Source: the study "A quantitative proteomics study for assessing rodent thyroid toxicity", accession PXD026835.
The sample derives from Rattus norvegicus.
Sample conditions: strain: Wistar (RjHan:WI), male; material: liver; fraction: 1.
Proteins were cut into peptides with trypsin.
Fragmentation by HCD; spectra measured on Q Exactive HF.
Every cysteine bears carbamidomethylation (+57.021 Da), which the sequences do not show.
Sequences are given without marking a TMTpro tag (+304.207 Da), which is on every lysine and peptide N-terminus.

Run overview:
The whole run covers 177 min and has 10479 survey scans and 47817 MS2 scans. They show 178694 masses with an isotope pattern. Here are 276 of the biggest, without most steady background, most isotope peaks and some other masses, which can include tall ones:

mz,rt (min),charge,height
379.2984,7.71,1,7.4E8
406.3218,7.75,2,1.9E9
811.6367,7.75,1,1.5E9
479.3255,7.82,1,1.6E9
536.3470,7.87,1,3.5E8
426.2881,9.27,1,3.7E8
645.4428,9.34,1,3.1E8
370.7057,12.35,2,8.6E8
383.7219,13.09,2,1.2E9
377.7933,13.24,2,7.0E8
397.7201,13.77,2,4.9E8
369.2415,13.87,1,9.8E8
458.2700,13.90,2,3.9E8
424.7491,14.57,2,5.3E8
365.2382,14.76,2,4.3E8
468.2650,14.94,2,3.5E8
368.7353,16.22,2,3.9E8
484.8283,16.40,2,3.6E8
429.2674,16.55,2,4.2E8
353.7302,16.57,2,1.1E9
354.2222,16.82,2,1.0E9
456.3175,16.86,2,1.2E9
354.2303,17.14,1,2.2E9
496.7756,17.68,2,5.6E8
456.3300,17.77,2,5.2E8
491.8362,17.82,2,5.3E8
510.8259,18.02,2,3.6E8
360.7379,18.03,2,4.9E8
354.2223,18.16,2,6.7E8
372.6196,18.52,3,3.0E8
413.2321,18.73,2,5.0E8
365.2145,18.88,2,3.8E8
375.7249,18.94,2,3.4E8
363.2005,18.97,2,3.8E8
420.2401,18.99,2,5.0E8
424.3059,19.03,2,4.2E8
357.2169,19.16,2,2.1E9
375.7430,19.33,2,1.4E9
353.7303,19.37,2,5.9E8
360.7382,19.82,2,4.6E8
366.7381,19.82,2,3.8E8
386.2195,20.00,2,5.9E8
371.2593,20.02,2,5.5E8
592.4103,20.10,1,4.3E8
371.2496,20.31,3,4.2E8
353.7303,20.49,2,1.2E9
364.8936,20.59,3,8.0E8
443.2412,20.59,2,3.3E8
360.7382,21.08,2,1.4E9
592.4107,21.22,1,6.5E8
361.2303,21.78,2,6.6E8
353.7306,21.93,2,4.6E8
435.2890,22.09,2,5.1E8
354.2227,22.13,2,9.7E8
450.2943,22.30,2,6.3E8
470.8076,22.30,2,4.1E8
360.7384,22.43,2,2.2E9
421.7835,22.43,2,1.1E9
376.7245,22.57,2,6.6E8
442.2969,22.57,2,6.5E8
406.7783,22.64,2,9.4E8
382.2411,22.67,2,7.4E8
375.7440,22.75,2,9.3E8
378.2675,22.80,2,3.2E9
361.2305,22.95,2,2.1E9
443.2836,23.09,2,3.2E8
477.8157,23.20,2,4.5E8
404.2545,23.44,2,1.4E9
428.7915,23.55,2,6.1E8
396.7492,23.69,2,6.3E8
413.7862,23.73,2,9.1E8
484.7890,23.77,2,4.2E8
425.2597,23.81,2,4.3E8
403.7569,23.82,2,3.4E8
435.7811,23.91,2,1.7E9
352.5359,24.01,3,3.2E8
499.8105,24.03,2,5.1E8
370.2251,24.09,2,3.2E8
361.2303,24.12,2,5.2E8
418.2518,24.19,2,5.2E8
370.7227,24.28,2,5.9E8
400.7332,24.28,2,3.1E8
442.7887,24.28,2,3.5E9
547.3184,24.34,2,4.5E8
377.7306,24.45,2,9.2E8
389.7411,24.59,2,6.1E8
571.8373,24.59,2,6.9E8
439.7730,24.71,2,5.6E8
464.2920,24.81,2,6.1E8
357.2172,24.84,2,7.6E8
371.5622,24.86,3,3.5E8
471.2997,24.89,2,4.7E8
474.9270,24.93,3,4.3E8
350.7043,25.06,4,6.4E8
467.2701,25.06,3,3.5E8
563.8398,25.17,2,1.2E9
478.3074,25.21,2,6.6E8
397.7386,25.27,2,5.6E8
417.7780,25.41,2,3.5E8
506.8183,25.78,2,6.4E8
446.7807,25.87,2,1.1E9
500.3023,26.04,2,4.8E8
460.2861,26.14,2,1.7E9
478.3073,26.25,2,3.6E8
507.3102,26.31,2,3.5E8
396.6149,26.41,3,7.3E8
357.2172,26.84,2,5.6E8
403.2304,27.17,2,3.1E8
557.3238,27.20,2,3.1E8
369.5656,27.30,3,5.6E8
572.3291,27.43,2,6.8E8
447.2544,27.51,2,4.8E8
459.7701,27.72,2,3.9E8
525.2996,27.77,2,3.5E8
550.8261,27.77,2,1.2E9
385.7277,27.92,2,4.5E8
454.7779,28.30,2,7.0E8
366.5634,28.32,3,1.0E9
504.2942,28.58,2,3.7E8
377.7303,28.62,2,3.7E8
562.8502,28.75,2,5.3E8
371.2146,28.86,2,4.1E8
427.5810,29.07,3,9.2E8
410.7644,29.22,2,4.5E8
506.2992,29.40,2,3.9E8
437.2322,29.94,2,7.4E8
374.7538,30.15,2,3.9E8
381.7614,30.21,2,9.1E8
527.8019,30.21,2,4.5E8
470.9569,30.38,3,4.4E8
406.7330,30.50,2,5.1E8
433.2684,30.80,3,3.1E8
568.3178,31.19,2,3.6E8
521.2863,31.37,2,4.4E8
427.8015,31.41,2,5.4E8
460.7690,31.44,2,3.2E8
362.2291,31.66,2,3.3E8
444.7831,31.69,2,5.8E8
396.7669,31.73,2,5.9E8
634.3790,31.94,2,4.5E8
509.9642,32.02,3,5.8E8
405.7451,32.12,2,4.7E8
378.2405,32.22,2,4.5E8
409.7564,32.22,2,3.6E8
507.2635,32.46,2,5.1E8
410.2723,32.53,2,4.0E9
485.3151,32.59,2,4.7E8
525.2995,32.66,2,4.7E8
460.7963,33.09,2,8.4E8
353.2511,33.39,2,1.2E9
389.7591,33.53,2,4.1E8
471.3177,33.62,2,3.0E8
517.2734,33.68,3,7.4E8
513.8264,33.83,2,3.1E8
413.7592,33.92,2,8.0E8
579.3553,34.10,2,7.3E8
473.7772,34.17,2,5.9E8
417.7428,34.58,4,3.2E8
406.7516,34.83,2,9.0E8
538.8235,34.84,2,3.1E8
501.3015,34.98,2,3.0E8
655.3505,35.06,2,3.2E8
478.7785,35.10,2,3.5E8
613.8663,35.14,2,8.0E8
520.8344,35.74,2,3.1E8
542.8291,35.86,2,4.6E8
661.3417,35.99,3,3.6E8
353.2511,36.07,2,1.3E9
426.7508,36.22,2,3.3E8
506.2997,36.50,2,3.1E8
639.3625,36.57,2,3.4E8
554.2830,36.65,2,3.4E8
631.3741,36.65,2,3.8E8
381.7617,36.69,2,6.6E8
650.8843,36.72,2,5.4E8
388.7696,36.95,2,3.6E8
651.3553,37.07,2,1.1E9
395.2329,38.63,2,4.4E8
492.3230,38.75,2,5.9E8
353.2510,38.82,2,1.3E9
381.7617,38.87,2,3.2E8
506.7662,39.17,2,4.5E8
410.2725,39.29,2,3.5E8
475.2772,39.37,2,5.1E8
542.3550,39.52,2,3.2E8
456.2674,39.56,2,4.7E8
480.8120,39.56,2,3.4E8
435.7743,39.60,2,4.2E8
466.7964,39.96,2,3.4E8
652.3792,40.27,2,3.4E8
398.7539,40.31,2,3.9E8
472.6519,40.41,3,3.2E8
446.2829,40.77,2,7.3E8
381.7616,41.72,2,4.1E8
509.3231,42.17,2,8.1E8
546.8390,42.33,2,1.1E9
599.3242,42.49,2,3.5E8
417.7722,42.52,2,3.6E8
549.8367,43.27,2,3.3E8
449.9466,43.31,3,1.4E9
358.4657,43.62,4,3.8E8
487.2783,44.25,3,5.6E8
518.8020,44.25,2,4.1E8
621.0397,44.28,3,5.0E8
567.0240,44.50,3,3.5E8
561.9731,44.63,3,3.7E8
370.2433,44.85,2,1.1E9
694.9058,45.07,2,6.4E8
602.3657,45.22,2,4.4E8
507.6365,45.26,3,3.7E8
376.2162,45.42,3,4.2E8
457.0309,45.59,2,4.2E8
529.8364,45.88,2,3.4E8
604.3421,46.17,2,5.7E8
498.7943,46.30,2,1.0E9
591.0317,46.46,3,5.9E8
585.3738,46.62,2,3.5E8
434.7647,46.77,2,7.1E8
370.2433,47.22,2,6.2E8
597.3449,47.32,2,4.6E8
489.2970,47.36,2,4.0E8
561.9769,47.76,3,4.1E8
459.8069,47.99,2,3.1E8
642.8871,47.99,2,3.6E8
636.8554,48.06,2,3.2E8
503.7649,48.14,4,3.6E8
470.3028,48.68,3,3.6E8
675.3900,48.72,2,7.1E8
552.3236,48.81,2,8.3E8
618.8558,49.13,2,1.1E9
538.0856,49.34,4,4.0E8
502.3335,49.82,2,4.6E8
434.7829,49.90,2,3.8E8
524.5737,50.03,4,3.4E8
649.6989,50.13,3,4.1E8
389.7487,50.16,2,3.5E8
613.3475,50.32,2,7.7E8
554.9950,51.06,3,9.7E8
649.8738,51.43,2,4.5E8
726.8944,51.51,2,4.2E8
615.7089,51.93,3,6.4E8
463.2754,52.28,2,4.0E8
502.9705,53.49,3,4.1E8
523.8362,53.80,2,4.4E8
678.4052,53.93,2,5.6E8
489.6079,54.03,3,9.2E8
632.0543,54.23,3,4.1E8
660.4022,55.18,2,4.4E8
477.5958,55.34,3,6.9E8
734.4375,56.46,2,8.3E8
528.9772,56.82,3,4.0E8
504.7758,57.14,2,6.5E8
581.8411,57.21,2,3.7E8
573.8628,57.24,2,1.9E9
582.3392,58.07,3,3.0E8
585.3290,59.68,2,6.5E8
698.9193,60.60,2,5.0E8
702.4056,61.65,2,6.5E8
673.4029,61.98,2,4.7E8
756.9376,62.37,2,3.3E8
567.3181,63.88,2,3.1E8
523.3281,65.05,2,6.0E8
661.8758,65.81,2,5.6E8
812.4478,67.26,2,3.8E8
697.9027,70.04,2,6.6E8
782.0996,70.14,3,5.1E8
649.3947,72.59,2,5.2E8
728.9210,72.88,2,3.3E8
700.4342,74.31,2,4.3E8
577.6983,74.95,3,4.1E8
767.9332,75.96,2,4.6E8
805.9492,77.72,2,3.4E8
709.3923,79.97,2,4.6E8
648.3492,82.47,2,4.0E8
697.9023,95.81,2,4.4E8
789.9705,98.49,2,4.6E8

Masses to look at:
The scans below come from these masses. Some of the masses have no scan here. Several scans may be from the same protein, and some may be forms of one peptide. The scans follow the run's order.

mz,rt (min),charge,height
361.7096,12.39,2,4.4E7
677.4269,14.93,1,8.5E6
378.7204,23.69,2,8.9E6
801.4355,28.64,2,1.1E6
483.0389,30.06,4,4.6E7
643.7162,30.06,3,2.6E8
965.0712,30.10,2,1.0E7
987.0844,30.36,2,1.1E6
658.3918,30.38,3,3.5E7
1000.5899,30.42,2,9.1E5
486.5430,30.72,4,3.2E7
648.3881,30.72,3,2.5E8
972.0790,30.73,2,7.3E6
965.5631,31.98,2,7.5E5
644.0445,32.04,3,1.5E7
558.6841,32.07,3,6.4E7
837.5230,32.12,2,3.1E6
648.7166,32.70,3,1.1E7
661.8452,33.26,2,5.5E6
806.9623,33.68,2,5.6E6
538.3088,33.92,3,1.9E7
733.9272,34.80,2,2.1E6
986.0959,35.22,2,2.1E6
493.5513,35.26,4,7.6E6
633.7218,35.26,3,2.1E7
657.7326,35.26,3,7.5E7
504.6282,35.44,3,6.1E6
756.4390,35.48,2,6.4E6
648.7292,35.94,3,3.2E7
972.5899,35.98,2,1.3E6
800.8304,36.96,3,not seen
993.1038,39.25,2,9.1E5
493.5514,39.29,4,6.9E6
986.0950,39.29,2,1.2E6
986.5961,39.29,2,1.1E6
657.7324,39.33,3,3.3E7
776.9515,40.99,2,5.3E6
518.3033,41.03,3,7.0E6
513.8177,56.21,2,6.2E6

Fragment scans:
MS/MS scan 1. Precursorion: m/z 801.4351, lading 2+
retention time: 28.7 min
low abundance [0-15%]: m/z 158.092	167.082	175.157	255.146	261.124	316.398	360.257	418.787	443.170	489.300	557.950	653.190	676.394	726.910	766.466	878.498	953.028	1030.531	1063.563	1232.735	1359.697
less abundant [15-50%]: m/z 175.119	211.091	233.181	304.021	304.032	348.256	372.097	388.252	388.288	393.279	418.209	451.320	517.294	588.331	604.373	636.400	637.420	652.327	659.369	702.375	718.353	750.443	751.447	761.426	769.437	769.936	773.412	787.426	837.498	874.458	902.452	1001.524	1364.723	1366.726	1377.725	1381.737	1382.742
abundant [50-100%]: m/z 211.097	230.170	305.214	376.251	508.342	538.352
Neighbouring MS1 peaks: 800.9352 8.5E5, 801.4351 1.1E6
Ion assignments:
  305.21 whole tag
  508.34 y2
  451.32 y1
  517.29 b2-CH4SO
  659.37 b4-CH4SO
  588.33 b3-CH4SO
  787.43 b5-CH4SO
  751.45 y4 M+1
  636.40 y3
  750.44 y4
  652.33 b3
  878.50 y5
Match: M(ox)EAAQNQGK isolated at M+1 (confidence 85%)
Source protein: Ribosome-binding protein 1 (Rrbp1, F1M853)

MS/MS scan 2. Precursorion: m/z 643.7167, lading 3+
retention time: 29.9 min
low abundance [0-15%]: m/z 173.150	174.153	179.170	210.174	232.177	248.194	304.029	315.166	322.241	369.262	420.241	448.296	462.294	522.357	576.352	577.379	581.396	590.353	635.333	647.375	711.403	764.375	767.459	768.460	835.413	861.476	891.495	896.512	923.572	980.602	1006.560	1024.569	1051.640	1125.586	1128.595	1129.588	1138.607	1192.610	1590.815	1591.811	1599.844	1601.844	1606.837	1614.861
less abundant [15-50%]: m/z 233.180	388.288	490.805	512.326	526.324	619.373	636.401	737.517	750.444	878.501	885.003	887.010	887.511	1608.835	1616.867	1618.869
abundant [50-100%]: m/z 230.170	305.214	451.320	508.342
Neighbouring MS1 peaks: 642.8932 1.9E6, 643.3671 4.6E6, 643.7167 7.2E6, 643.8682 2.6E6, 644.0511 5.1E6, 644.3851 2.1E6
Ion assignments:
  508.34 y2
  305.21 whole tag
  451.32 y1
  750.44 y4
  878.50 y5
  636.40 y3
  619.37 y3-NH3
  737.52 b1
  490.81 b4²⁺
  526.32 b5²⁺
  590.35 b6²⁺
  647.38 b7²⁺
  1006.56 y7
  462.29 b3²⁺
  861.48 y5-NH3
  369.26 b1²⁺
  923.57 b3
  1051.64 b5
  711.40 b8²⁺
  980.60 b4
Match: KGEGAQNQGK (confidence 99%)
Source protein: Ribosome-binding protein 1 (Rrbp1, F1M853)

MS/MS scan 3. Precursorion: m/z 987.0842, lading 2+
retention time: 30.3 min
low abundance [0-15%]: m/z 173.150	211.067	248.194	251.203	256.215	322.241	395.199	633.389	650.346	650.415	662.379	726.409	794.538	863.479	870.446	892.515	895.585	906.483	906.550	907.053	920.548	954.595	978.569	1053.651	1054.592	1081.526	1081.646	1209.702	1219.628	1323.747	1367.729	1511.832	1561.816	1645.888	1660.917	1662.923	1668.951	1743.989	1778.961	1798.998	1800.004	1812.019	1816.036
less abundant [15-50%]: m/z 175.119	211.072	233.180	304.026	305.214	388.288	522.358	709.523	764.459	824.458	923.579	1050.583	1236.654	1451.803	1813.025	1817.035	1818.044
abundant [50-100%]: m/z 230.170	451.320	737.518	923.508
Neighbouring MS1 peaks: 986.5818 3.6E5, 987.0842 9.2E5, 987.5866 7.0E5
Ion assignments:
  451.32 y1
  737.52 b1
  305.21 whole tag
  522.36 y2
  923.58 b3
  709.52 a1
  1236.65 y9
  764.46 y4
  1050.58 y7
  1451.80 b8
  650.42 y3
  892.52 y5
  1323.75 b7
  1209.70 b6
  978.57 prec-NH3²⁺
  633.39 y3-NH3
  662.38 b7²⁺
  1053.65 a5
  1081.65 b5
  794.54 b2
  1219.63 y9-NH3
  895.59 a3
  906.55 b3-NH3
  726.41 b8²⁺
Match: KGEGTQNQAK (confidence 99%)
Source protein: Ribosome-binding protein 1 (Rrbp1, F1M853)

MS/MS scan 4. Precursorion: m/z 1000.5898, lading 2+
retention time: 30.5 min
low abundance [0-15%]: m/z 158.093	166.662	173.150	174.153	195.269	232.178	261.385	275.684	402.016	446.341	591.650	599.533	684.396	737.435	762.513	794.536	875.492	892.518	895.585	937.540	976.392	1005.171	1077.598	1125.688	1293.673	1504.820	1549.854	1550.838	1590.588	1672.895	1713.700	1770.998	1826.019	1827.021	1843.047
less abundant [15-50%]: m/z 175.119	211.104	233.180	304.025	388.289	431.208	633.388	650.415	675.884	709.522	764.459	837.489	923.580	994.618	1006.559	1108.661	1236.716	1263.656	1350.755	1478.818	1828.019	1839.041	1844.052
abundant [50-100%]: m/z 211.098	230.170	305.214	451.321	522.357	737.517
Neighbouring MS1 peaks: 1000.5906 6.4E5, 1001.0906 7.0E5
Ion assignments:
  451.32 y1
  305.21 whole tag
  522.36 y2
  737.52 b1
  923.58 b3
  709.52 a1
  1263.66 y9
  764.46 y4
  650.42 y3
  1350.76 b7
  1478.82 b8
  633.39 y3-NH3
  675.88 b7²⁺
  1108.66 b5
  994.62 b4
  1006.56 y6
  1236.72 b6
  895.59 a3
  892.52 y5
  794.54 b2
  1549.85 b9
  1077.60 y7
  875.49 y5-NH3
Match: KGEANQNQAK (confidence 99%)
Source protein: Ribosome-binding protein 1 (Rrbp1, F1M853)

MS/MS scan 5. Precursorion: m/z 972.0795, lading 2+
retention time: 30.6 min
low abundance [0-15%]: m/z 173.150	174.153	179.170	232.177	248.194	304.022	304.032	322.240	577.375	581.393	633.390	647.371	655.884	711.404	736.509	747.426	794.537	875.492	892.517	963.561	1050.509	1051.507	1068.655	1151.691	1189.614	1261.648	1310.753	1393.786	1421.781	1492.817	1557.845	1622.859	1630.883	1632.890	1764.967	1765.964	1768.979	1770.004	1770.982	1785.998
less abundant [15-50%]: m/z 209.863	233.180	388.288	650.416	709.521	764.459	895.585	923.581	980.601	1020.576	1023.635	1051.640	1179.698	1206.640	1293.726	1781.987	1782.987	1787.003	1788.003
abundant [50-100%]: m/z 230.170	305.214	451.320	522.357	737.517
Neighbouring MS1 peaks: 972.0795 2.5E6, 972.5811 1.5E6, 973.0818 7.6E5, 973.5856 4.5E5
Ion assignments:
  451.32 y1
  737.52 b1
  305.21 whole tag
  522.36 y2
  923.58 b3
  1206.64 y9
  1020.58 y7
  764.46 y4
  709.52 a1
  1051.64 b5
  1179.70 b6
  650.42 y3
  980.60 b4
  895.59 a3
  794.54 b2
  711.40 b8²⁺
  963.56 y6
  892.52 y5
  633.39 y3-NH3
  875.49 y5-NH3
  1189.61 y9-NH3
  647.37 b7²⁺
  747.43 y4-NH3
Match: KGEGAQNQAK (confidence 99%)
Source protein: Ribosome-binding protein 1 (Rrbp1, F1M853)

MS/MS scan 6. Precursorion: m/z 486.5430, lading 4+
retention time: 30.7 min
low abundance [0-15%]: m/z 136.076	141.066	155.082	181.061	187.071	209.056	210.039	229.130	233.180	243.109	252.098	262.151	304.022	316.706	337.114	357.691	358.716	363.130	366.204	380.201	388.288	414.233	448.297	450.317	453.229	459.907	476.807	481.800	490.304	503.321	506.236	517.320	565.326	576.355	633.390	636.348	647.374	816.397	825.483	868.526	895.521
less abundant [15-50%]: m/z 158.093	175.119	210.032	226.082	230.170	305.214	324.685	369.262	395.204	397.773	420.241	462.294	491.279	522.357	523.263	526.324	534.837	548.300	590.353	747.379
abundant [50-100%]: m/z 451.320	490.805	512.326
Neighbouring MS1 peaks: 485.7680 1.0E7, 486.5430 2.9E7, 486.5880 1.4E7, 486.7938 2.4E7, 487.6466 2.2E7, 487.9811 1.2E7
Same neutral mass as scan 5, at another charge and at about the same time. Shared peaks include that scan's b7²⁺, y1 and y2.
Ion assignments:
  490.81 b4²⁺
  451.32 y1
  522.36 y2
  526.32 b5²⁺
  462.29 b3²⁺
  369.26 b1²⁺
  305.21 whole tag
  397.77 b2²⁺
  590.35 b6²⁺
  633.39 y3-NH3
  481.80 b4-H2O²⁺
  517.32 b5-H2O²⁺
  647.37 b7²⁺
Match: KGEGAQNQAK (confidence 99%)
Source protein: Ribosome-binding protein 1 (Rrbp1, F1M853)

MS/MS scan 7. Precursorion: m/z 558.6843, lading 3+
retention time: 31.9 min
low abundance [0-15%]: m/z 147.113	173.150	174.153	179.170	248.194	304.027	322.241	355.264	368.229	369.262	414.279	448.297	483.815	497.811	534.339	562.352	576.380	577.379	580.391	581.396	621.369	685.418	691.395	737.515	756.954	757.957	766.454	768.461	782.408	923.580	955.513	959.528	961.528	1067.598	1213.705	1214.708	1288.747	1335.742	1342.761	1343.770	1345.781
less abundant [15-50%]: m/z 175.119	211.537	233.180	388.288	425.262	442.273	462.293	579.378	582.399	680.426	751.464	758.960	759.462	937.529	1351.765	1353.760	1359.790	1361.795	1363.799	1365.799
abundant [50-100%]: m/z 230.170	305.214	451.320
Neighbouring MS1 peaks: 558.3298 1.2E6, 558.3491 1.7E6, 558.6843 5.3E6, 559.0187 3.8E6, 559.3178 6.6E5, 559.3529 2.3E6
Ion assignments:
  305.21 whole tag
  451.32 y1
  937.53 y6
  751.46 y4
  680.43 y3
  462.29 b3²⁺
  579.38 y2
  369.26 b1²⁺
  562.35 y2-NH3
  923.58 b3
  497.81 b4²⁺
  737.52 b1
Match: KGEATQK (confidence 99%)
Source protein: Ribosome-binding protein 1 (Rrbp1, F1M853)

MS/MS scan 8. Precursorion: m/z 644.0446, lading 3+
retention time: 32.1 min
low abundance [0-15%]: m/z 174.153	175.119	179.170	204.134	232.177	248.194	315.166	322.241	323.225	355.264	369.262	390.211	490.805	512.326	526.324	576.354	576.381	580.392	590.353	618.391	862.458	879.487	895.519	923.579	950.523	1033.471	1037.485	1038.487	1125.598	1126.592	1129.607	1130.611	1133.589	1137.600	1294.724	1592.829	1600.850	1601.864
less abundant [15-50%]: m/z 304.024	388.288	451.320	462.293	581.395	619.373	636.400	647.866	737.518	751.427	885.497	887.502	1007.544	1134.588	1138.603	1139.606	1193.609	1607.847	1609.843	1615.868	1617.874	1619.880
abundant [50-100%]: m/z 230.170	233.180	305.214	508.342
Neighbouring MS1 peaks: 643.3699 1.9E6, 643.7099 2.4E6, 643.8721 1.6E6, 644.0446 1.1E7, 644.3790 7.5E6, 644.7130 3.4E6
Against scan 2, the neutral mass is about 0.98 Da heavier. Shared peaks include that scan's b3, b3²⁺, b4²⁺, b5²⁺, b6²⁺, y1, y2 and y3. Shifted by that mass, divided by the ion's charge: that scan's b7²⁺ to 647.87, y4 to 751.43, y5 to 879.49, y7 to 1007.54.
Ion assignments:
  305.21 whole tag
  508.34 y2
  636.40 y3
  451.32 y1
  619.37 y3-NH3
  647.87 b7²⁺
  751.43 y4
  1193.61 y9
  1007.54 y7
  737.52 b1
  462.29 b3²⁺
  879.49 y5
  526.32 b5²⁺
  590.35 b6²⁺
  369.26 b1²⁺
  1294.72 b7
  618.39 y3-H2O
  923.58 b3
  490.81 b4²⁺
  862.46 y5-NH3
  950.52 y6
Match: KGEGAQN(deam)QGK (confidence 99%)
Source protein: Ribosome-binding protein 1 (Rrbp1, F1M853)

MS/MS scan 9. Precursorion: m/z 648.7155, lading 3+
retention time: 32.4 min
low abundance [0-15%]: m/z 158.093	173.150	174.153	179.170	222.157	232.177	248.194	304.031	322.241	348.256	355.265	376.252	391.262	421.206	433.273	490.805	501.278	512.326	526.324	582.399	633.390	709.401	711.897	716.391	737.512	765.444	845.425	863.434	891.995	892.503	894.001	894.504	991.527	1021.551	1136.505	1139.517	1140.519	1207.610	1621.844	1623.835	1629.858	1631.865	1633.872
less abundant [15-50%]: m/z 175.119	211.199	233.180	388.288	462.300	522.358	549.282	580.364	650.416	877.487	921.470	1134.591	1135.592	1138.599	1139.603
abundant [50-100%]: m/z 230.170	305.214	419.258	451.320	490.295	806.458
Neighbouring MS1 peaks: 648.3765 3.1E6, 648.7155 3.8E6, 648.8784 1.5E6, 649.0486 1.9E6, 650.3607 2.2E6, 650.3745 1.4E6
Against scan 5, the neutral mass is about 0.98 Da heavier. The peaks in common include scan 5's b1, y1, y2 and y3. Moved by the same mass, divided by the ion's charge: scan 5's b8²⁺ to 711.90, y4 to 765.44, y7 to 1021.55.
Ion assignments:
  451.32 y1
  305.21 whole tag
  522.36 y2
  650.42 y3
  633.39 y3-NH3
  765.44 y4
  711.90 b8²⁺
  490.81 b4²⁺
  526.32 b5²⁺
  1021.55 y7
  737.51 b1
Match: KGEGAQN(deam)QAK (confidence 99%)
Source protein: Ribosome-binding protein 1 (Rrbp1, F1M853)

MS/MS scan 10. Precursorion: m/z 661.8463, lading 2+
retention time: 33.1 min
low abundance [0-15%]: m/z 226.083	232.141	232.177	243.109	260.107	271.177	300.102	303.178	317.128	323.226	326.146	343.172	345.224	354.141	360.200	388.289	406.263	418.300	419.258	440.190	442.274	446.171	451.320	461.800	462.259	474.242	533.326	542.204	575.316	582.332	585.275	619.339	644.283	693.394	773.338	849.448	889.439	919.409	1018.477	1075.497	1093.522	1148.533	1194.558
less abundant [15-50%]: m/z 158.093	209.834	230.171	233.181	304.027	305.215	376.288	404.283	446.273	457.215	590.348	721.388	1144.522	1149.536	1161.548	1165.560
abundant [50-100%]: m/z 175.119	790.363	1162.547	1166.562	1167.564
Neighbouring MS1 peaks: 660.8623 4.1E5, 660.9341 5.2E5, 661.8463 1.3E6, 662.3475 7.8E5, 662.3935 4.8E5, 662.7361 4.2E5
Ion assignments:
  175.12 y1
  790.36 y7
  158.09 y1-NH3
  590.35 b3
  305.22 whole tag
  721.39 b4
  404.28 b1
  376.29 a1
  457.22 y4-NH3
  919.41 y8
  533.33 b2
  232.14 y2
  849.45 b5
  360.20 y3
  343.17 y3-NH3
  693.39 a4
  474.24 y4
  585.28 y5-NH3
  446.17 int. EGMQ
  773.34 y7-NH3
  317.13 int. GMQ
Match: VEGMQNQGR (confidence 99%)
Source protein: Ribosome-binding protein 1 (Rrbp1, F1M853)

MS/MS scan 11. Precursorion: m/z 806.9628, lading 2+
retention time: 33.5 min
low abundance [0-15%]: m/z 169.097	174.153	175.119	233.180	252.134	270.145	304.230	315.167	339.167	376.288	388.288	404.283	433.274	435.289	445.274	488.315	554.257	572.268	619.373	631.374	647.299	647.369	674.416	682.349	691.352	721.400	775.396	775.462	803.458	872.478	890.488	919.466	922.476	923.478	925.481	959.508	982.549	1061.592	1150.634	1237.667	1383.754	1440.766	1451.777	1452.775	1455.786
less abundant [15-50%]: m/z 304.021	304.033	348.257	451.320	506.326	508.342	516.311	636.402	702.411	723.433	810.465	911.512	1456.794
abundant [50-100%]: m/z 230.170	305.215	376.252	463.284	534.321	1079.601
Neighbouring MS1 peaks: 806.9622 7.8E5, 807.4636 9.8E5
Ion assignments:
  463.28 b2
  534.32 b3
  376.25 b1
  305.22 whole tag
  1079.60 y8
  508.34 y2
  506.33 a3
  451.32 y1
  348.26 a1
  516.31 b3-H2O
  723.43 y4
  810.47 y5
  911.51 y6
  702.41 b5
  636.40 y3
  445.27 b2-H2O
  803.46 b6
  619.37 y3-NH3
  435.29 a2
  1150.63 y9
  1237.67 y10
  674.42 a5
  169.10 int. AP
  890.49 b7
  631.37 b4
  270.15 int. PAT
  872.48 b7-H2O
  982.55 y7
  959.51 b8-H2O
  252.13 int. PAT-H2O
  572.27 int. PATSSQ
  775.46 a6
  1061.59 y8-H2O
Match: ASAPATSSQGK (confidence 99%)
Source protein: Ribosome-binding protein 1 (Rrbp1, F1M853)

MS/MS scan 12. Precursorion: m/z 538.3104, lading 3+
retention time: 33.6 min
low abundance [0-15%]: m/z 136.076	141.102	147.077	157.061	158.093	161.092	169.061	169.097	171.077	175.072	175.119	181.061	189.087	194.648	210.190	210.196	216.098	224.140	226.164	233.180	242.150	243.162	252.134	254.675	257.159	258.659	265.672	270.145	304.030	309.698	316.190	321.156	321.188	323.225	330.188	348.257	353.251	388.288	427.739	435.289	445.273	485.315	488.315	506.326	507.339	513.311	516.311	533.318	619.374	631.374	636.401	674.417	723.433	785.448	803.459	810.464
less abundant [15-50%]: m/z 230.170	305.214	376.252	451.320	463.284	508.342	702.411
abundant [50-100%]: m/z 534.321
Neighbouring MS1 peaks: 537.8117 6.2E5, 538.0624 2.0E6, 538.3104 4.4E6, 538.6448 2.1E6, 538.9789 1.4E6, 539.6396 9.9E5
Same neutral mass as scan 11, in a different charge state and at about the same time. Shared peaks include scan 11's b4, b5, b6, y1, y2, y3, y4 and y5.
Ion assignments:
  534.32 b3
  508.34 y2
  463.28 b2
  376.25 b1
  702.41 b5
  451.32 y1
  305.21 whole tag
  516.31 b3-H2O
  252.13 int. PAT-H2O
  506.33 a3
  619.37 y3-NH3
  169.10 int. AP
  348.26 a1
  171.08 int. TS-H2O
  636.40 y3
  445.27 b2-H2O
  674.42 a5
  141.10 int. AP-CO
  631.37 b4
  270.15 int. PAT
  216.10 int. SQ
  723.43 y4
  785.45 b6-H2O
  147.08 int. SS-CO
  175.07 int. SS
  435.29 a2
  226.16 y1²⁺
  161.09 int. TS-CO
  157.06 int. SS-H2O
  810.46 y5
  803.46 b6
  254.68 y2²⁺
  189.09 int. TS
Match: ASAPATSSQGK (confidence 99%)
Source protein: Ribosome-binding protein 1 (Rrbp1, F1M853)

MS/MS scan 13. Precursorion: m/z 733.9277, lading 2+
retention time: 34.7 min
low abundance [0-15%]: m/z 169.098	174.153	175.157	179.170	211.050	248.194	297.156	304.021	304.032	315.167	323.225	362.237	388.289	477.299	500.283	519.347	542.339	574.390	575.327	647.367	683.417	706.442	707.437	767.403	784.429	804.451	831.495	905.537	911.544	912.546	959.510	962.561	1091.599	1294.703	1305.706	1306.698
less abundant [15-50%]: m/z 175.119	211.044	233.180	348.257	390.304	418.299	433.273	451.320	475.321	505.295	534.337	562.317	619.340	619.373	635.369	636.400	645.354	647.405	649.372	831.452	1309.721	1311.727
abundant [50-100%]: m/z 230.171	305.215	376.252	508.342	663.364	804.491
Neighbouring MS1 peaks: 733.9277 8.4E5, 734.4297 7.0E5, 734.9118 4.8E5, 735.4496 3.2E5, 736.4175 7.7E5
Ion assignments:
  804.49 y5
  305.22 whole tag
  376.25 b1
  663.36 b4
  508.34 y2
  505.30 b2
  635.37 a4
  451.32 y1
  562.32 b3
  636.40 y3
  348.26 a1
  619.37 y3-NH3
  645.35 b4-H2O
  831.45 b6
  297.16 int. PAQ
  962.56 y7
  959.51 b7
  477.30 a2
  707.44 y4
  1091.60 y8
  905.54 y6
  169.10 int. PA
Match: AEGTPAQGK (confidence 99%)
Source protein: Ribosome-binding protein 1 (Rrbp1, F1M853)

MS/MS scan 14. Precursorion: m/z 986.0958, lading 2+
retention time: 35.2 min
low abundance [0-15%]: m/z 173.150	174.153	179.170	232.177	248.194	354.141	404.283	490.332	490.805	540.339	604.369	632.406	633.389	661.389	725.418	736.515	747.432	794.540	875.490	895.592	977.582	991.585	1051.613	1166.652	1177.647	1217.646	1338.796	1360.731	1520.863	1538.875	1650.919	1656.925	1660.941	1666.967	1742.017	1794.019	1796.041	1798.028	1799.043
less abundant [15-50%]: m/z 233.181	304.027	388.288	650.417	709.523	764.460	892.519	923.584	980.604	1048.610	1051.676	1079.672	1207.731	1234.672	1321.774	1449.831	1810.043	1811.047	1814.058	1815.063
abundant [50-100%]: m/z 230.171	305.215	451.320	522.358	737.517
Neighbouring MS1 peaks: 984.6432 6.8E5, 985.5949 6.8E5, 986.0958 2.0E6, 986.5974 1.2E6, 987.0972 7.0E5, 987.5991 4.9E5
Ion assignments:
  451.32 y1
  737.52 b1
  305.22 whole tag
  522.36 y2
  764.46 y4
  1079.67 b5
  1051.68 a5
  923.58 b3
  709.52 a1
  980.60 b4
  892.52 y5
  1207.73 b6
  1234.67 y9
  1321.77 b7
  1048.61 y7
  650.42 y3
  1449.83 b8
  794.54 b2
  895.59 a3
  875.49 y5-NH3
  633.39 y3-NH3
  604.37 b6²⁺
  1520.86 b9
  977.58 prec-NH3²⁺
  661.39 b7²⁺
  725.42 b8²⁺
  540.34 b5²⁺
  1217.65 y9-NH3
  747.43 y4-NH3
  632.41 y3-H2O
  991.59 y6
  1177.65 y8
Match: KGEGVQNQAK (confidence 99%)
Source protein: Ribosome-binding protein 1 (Rrbp1, F1M853)

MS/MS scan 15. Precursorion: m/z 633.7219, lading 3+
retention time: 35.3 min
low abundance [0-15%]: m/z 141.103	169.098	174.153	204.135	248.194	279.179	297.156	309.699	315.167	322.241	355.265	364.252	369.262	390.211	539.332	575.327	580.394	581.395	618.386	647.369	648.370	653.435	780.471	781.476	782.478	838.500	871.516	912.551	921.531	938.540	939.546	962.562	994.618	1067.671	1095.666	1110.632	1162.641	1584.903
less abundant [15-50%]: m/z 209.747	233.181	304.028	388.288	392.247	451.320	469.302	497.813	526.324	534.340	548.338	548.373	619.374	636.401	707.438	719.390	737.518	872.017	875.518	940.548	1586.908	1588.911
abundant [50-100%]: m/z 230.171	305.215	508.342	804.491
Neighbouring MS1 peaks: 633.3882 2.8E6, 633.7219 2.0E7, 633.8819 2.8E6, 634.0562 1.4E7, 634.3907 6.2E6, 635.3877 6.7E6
Against scan 13, this peptide measures about 432.30 Da heavier. Recurring here: scan 13's y1, y2, y3, y4, y5 and y7. Shifted by that mass: scan 13's b3 to 994.62 (b4 here), b4 to 1095.67 (b5 here).
Ion assignments:
  508.34 y2
  804.49 y5
  305.22 whole tag
  451.32 y1
  636.40 y3
  548.34 b5²⁺
  707.44 y4
  469.30 b3²⁺
  619.37 y3-NH3
  497.81 b4²⁺
  737.52 b1
  539.33 b5-H2O²⁺
  1067.67 a5
  962.56 y7
  1095.67 b5
  369.26 b1²⁺
  297.16 int. PAQ
  1162.64 y9
  994.62 b4
  618.39 y3-H2O
Match: KAEGTPAQGK (confidence 99%)
Source protein: Ribosome-binding protein 1 (Rrbp1, F1M853)

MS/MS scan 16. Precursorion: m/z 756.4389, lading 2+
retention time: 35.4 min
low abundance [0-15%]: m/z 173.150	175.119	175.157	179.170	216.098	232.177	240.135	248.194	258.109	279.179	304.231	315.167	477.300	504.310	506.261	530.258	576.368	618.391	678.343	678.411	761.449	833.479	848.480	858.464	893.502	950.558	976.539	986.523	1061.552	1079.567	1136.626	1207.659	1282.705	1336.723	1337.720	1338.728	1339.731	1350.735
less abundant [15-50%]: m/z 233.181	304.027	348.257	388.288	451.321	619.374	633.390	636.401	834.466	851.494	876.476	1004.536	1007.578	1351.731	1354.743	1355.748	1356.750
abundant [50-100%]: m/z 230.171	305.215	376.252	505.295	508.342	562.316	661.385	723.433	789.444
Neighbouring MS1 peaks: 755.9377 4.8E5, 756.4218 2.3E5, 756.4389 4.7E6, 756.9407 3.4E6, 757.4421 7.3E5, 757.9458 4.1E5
Ion assignments:
  376.25 b1
  562.32 b3
  508.34 y2
  661.39 b4
  723.43 y4
  505.30 b2
  305.22 whole tag
  789.44 b5
  633.39 a4
  348.26 a1
  451.32 y1
  636.40 y3
  876.48 b6
  851.49 y5
  1004.54 b7
  619.37 y3-NH3
  1007.58 y7
  834.47 y5-NH3
  477.30 a2
  761.45 a5
  1136.63 y8
  986.52 b7-H2O
  858.46 b6-H2O
  833.48 y5-H2O
  1061.55 b8
  976.54 a7
  618.39 y3-H2O
  315.17 int. VQS
  216.10 int. QS
  848.48 a6
  950.56 y6
Match: AEGVQSQGK (confidence 99%)
Source protein: Ribosome-binding protein 1 (Rrbp1, F1M853)

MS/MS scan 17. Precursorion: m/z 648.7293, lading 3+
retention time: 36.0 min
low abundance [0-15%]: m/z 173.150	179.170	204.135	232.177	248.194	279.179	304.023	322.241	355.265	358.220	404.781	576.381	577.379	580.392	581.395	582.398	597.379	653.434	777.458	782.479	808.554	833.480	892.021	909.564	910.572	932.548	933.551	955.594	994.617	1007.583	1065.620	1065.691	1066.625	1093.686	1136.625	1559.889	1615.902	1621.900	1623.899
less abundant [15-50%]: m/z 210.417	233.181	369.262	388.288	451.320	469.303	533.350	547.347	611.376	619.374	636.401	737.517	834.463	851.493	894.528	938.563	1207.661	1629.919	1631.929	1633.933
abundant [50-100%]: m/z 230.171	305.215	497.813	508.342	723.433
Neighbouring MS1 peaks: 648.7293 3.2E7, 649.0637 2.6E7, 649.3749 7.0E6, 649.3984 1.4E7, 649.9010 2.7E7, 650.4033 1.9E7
Relative to scan 16, the neutral mass is about 432.30 Da heavier. Recurring here: scan 16's y1, y2, y3, y4, y5, y7 and y8. Moved by the same mass: scan 16's b1 to 808.55 (b2 here), b3 to 994.62 (b4 here), b4 to 1093.69 (b5 here).
Ion assignments:
  508.34 y2
  305.22 whole tag
  497.81 b4²⁺
  723.43 y4
  451.32 y1
  469.30 b3²⁺
  547.35 b5²⁺
  636.40 y3
  851.49 y5
  611.38 b6²⁺
  737.52 b1
  1207.66 y9
  369.26 b1²⁺
  834.46 y5-NH3
  619.37 y3-NH3
  1007.58 y7
  994.62 b4
  1093.69 b5
  404.78 b2²⁺
  1136.63 y8
  833.48 y5-H2O
  1065.69 a5
  932.55 y6-H2O
  808.55 b2
Match: KAEGVQSQGK (confidence 99%)
Source protein: Ribosome-binding protein 1 (Rrbp1, F1M853)

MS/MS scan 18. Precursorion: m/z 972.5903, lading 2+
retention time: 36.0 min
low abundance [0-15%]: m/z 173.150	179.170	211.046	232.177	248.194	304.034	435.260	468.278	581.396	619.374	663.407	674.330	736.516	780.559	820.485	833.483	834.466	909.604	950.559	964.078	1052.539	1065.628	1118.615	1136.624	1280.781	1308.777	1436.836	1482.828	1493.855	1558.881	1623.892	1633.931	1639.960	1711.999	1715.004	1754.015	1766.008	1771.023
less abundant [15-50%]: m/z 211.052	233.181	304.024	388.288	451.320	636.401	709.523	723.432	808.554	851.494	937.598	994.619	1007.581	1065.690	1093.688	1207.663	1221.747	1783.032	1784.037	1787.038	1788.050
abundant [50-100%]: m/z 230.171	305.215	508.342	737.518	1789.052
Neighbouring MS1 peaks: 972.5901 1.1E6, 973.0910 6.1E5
Same neutral mass as scan 17, in a different charge state and at about the same time. Shared peaks include scan 17's y1, y2, y3, y4, y5, y7, y8 and y9.
Ion assignments:
  737.52 b1
  508.34 y2
  305.22 whole tag
  723.43 y4
  937.60 b3
  451.32 y1
  1065.69 a5
  709.52 a1
  994.62 b4
  1207.66 y9
  1221.75 b6
  808.55 b2
  1093.69 b5
  851.49 y5
  636.40 y3
  1007.58 y7
  834.47 y5-NH3
  1308.78 b7
  619.37 y3-NH3
  1136.62 y8
  1436.84 b8
  964.08 prec-NH3²⁺
  909.60 a3
  780.56 a2
  1118.62 y8-H2O
  1280.78 a7
  833.48 y5-H2O
  1493.86 b9
  950.56 y6
Match: KAEGVQSQGK (confidence 99%)
Source protein: Ribosome-binding protein 1 (Rrbp1, F1M853)

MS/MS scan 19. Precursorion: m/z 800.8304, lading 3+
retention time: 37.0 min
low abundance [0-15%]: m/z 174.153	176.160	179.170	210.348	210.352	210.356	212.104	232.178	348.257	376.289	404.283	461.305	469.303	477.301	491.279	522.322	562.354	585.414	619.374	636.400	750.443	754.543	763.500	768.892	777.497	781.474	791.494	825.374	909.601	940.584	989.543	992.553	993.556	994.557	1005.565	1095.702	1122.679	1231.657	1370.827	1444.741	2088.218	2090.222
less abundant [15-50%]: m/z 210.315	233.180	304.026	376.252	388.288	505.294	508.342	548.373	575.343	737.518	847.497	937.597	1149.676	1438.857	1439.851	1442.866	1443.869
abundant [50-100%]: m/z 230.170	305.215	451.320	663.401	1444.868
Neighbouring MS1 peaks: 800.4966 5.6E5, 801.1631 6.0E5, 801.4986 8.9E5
Ion assignments:
  451.32 y1
  305.22 whole tag
  847.50 y5
  508.34 y2
  737.52 b1
  750.44 y4
  1231.66 y9
  619.37 y3-NH3
  636.40 y3
  777.50 b6²⁺
  1005.57 y7
  585.41 b2²⁺
Match: KKPEGTPNQGK (confidence 99%)
Source protein: Ribosome-binding protein 1 (Rrbp1, F1M853)

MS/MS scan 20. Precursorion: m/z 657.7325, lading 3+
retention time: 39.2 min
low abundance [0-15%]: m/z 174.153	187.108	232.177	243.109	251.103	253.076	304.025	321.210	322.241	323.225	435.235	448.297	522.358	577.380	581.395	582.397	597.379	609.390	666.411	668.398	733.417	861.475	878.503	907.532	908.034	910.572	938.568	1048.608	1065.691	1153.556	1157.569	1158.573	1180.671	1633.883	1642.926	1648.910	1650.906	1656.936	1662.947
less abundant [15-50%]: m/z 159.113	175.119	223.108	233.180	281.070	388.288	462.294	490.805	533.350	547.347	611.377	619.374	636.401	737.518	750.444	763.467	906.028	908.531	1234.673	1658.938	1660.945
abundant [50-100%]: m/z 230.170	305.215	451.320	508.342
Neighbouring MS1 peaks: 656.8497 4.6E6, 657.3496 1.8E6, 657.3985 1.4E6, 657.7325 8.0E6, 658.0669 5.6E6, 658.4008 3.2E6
Ion assignments:
  508.34 y2
  305.22 whole tag
  451.32 y1
  490.81 b4²⁺
  750.44 y4
  636.40 y3
  619.37 y3-NH3
  547.35 b5²⁺
  462.29 b3²⁺
  737.52 b1
  1234.67 y9
  611.38 b6²⁺
  668.40 b7²⁺
  1048.61 y7
  861.48 y5-NH3
  878.50 y5
  733.42 y4-NH3
Match: KGEGLQNQGK (confidence 99%)
Source protein: Ribosome-binding protein 1 (Rrbp1, F1M853)

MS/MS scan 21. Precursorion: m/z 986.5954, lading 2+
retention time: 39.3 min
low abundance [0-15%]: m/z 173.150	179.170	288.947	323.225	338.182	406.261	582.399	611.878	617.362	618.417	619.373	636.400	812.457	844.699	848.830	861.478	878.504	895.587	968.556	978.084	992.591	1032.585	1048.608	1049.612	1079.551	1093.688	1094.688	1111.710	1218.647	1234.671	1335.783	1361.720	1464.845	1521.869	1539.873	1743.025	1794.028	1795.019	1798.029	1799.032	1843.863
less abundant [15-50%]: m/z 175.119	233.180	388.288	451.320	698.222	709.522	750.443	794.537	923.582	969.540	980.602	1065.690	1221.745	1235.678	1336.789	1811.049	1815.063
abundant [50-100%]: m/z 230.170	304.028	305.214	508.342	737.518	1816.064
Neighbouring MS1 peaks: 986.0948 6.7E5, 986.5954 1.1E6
Ion assignments:
  305.21 whole tag
  737.52 b1
  508.34 y2
  451.32 y1
  923.58 b3
  1235.68 y9 M+1
  750.44 y4
  1065.69 a5
  980.60 b4
  709.52 a1
  794.54 b2
  1336.79 b7 M+1
  1221.75 b6
  1094.69 b5 M+1
  1049.61 y7 M+1
  636.40 y3
  878.50 y5
  619.37 y3-NH3
  861.48 y5-NH3
  1048.61 y7
  1234.67 y9
  895.59 a3
  1335.78 b7
  1093.69 b5
Match: KGEGLQNQGK isolated at M+1 (confidence 99%)
Source protein: Ribosome-binding protein 1 (Rrbp1, F1M853)

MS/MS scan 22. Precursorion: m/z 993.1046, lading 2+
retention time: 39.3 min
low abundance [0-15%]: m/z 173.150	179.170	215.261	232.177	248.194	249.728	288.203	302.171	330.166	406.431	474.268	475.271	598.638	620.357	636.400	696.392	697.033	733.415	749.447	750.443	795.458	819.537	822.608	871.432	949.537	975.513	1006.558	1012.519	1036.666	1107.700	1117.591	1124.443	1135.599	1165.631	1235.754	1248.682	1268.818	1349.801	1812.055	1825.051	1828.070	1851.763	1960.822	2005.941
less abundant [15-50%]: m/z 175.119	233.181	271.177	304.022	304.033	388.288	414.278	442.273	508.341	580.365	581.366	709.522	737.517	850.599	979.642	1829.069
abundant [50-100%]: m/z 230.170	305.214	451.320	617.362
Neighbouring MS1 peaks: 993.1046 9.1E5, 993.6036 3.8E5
Ion assignments:
  451.32 y1
  305.21 whole tag
  737.52 b1
  508.34 y2
  979.64 b3
  709.52 a1
  850.60 b2
  1006.56 y7
  750.44 y4
  1036.67 b4
  1107.70 b5
  636.40 y3
  1235.75 b6
  1349.80 b7
  1248.68 y9
  1135.60 y8
  949.54 y6
  475.27 y6²⁺
  822.61 a2
  1117.59 y8-H2O
  733.42 y4-NH3
Match: KIEGAQNQGK (confidence 99%)
Source protein: Ribosome-binding protein 1 (Rrbp1, F1M853)

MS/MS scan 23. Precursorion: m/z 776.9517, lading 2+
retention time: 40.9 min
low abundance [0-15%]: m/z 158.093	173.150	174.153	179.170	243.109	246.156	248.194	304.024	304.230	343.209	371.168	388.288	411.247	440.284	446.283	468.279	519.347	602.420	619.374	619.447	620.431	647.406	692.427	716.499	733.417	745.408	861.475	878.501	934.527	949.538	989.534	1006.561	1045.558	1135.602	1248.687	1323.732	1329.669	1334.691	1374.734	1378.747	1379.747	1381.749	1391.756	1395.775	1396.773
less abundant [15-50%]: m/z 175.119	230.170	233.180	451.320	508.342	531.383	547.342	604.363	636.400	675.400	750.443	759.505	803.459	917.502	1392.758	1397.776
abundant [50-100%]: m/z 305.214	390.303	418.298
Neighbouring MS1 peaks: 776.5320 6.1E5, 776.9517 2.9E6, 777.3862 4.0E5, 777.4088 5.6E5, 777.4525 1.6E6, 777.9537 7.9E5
Against scan 22, the neutral mass is about 432.31 Da lighter. Recurring here: scan 22's y1, y2, y3, y4, y6, y7 and y8. Shifted by that mass: scan 22's b2 to 418.30 (b1 here), b3 to 547.34 (b2 here), b4 to 604.36 (b3 here), b5 to 675.40 (b4 here), b6 to 803.46 (b5 here).
Ion assignments:
  418.30 b1
  305.21 whole tag
  390.30 a1
  508.34 y2
  547.34 b2
  451.32 y1
  604.36 b3
  675.40 b4
  750.44 y4
  917.50 b6
  636.40 y3
  803.46 b5
  647.41 a4
  1006.56 y7
  1135.60 y8
  619.37 y3-NH3
  861.48 y5-NH3
  1045.56 b7
  519.35 a2
  878.50 y5
  949.54 y6
  243.11 int. QN
  733.42 y4-NH3
  371.17 int. QNQ
  989.53 y7-NH3
Match: IEGAQNQGK (confidence 99%)
Source protein: Ribosome-binding protein 1 (Rrbp1, F1M853)

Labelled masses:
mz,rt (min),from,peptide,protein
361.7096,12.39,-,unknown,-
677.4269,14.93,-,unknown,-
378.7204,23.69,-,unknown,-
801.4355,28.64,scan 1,M(ox)EAAQNQGK isolated at M+1,Rrbp1
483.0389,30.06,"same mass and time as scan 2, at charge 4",KGEGAQNQGK,Rrbp1
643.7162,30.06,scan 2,KGEGAQNQGK,Rrbp1
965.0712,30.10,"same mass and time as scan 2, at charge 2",KGEGAQNQGK,Rrbp1
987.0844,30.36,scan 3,KGEGTQNQAK,Rrbp1
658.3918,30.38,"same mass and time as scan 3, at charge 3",KGEGTQNQAK,Rrbp1
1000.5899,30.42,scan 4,KGEANQNQAK,Rrbp1
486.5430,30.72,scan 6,KGEGAQNQAK,Rrbp1
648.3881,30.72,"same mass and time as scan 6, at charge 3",KGEGAQNQAK,Rrbp1
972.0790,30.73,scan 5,KGEGAQNQAK,Rrbp1
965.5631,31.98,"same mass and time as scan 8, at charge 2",KGEGAQN(deam)QGK,Rrbp1
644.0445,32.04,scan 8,KGEGAQN(deam)QGK,Rrbp1
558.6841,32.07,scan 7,KGEATQK,Rrbp1
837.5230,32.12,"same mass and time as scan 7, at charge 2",KGEATQK,Rrbp1
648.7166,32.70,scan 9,KGEGAQN(deam)QAK,Rrbp1
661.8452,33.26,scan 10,VEGMQNQGR,Rrbp1
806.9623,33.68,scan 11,ASAPATSSQGK,Rrbp1
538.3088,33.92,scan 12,ASAPATSSQGK,Rrbp1
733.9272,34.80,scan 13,AEGTPAQGK,Rrbp1
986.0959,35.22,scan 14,KGEGVQNQAK,Rrbp1
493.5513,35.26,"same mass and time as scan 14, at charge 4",KGEGVQNQAK,Rrbp1
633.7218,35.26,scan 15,KAEGTPAQGK,Rrbp1
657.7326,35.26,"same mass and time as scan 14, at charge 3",KGEGVQNQAK,Rrbp1
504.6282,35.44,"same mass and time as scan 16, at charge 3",AEGVQSQGK,Rrbp1
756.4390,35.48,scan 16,AEGVQSQGK,Rrbp1
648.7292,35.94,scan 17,KAEGVQSQGK,Rrbp1
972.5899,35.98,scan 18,KAEGVQSQGK,Rrbp1
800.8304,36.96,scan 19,KKPEGTPNQGK,Rrbp1
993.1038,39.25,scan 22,KIEGAQNQGK,Rrbp1
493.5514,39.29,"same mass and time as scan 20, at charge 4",KGEGLQNQGK,Rrbp1
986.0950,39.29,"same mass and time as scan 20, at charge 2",KGEGLQNQGK,Rrbp1
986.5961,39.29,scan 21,KGEGLQNQGK isolated at M+1,Rrbp1
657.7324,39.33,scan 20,KGEGLQNQGK,Rrbp1
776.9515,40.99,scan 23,IEGAQNQGK,Rrbp1
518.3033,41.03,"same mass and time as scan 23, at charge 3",IEGAQNQGK,Rrbp1
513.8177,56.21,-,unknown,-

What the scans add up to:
- Scans 1, 2, 3, 4, 5, 6, 7, 8, 9, 10, 11, 12, 13, 14, 15, 16, 17, 18, 19, 20, 21, 22 and 23: 17 peptides of Ribosome-binding protein 1 (Rrbp1, F1M853). These scans cover residues 189-199, 210-229, 260-279, 371-380, 391-407, 411-430, 522-540 and 542-560 of its 1453 residues.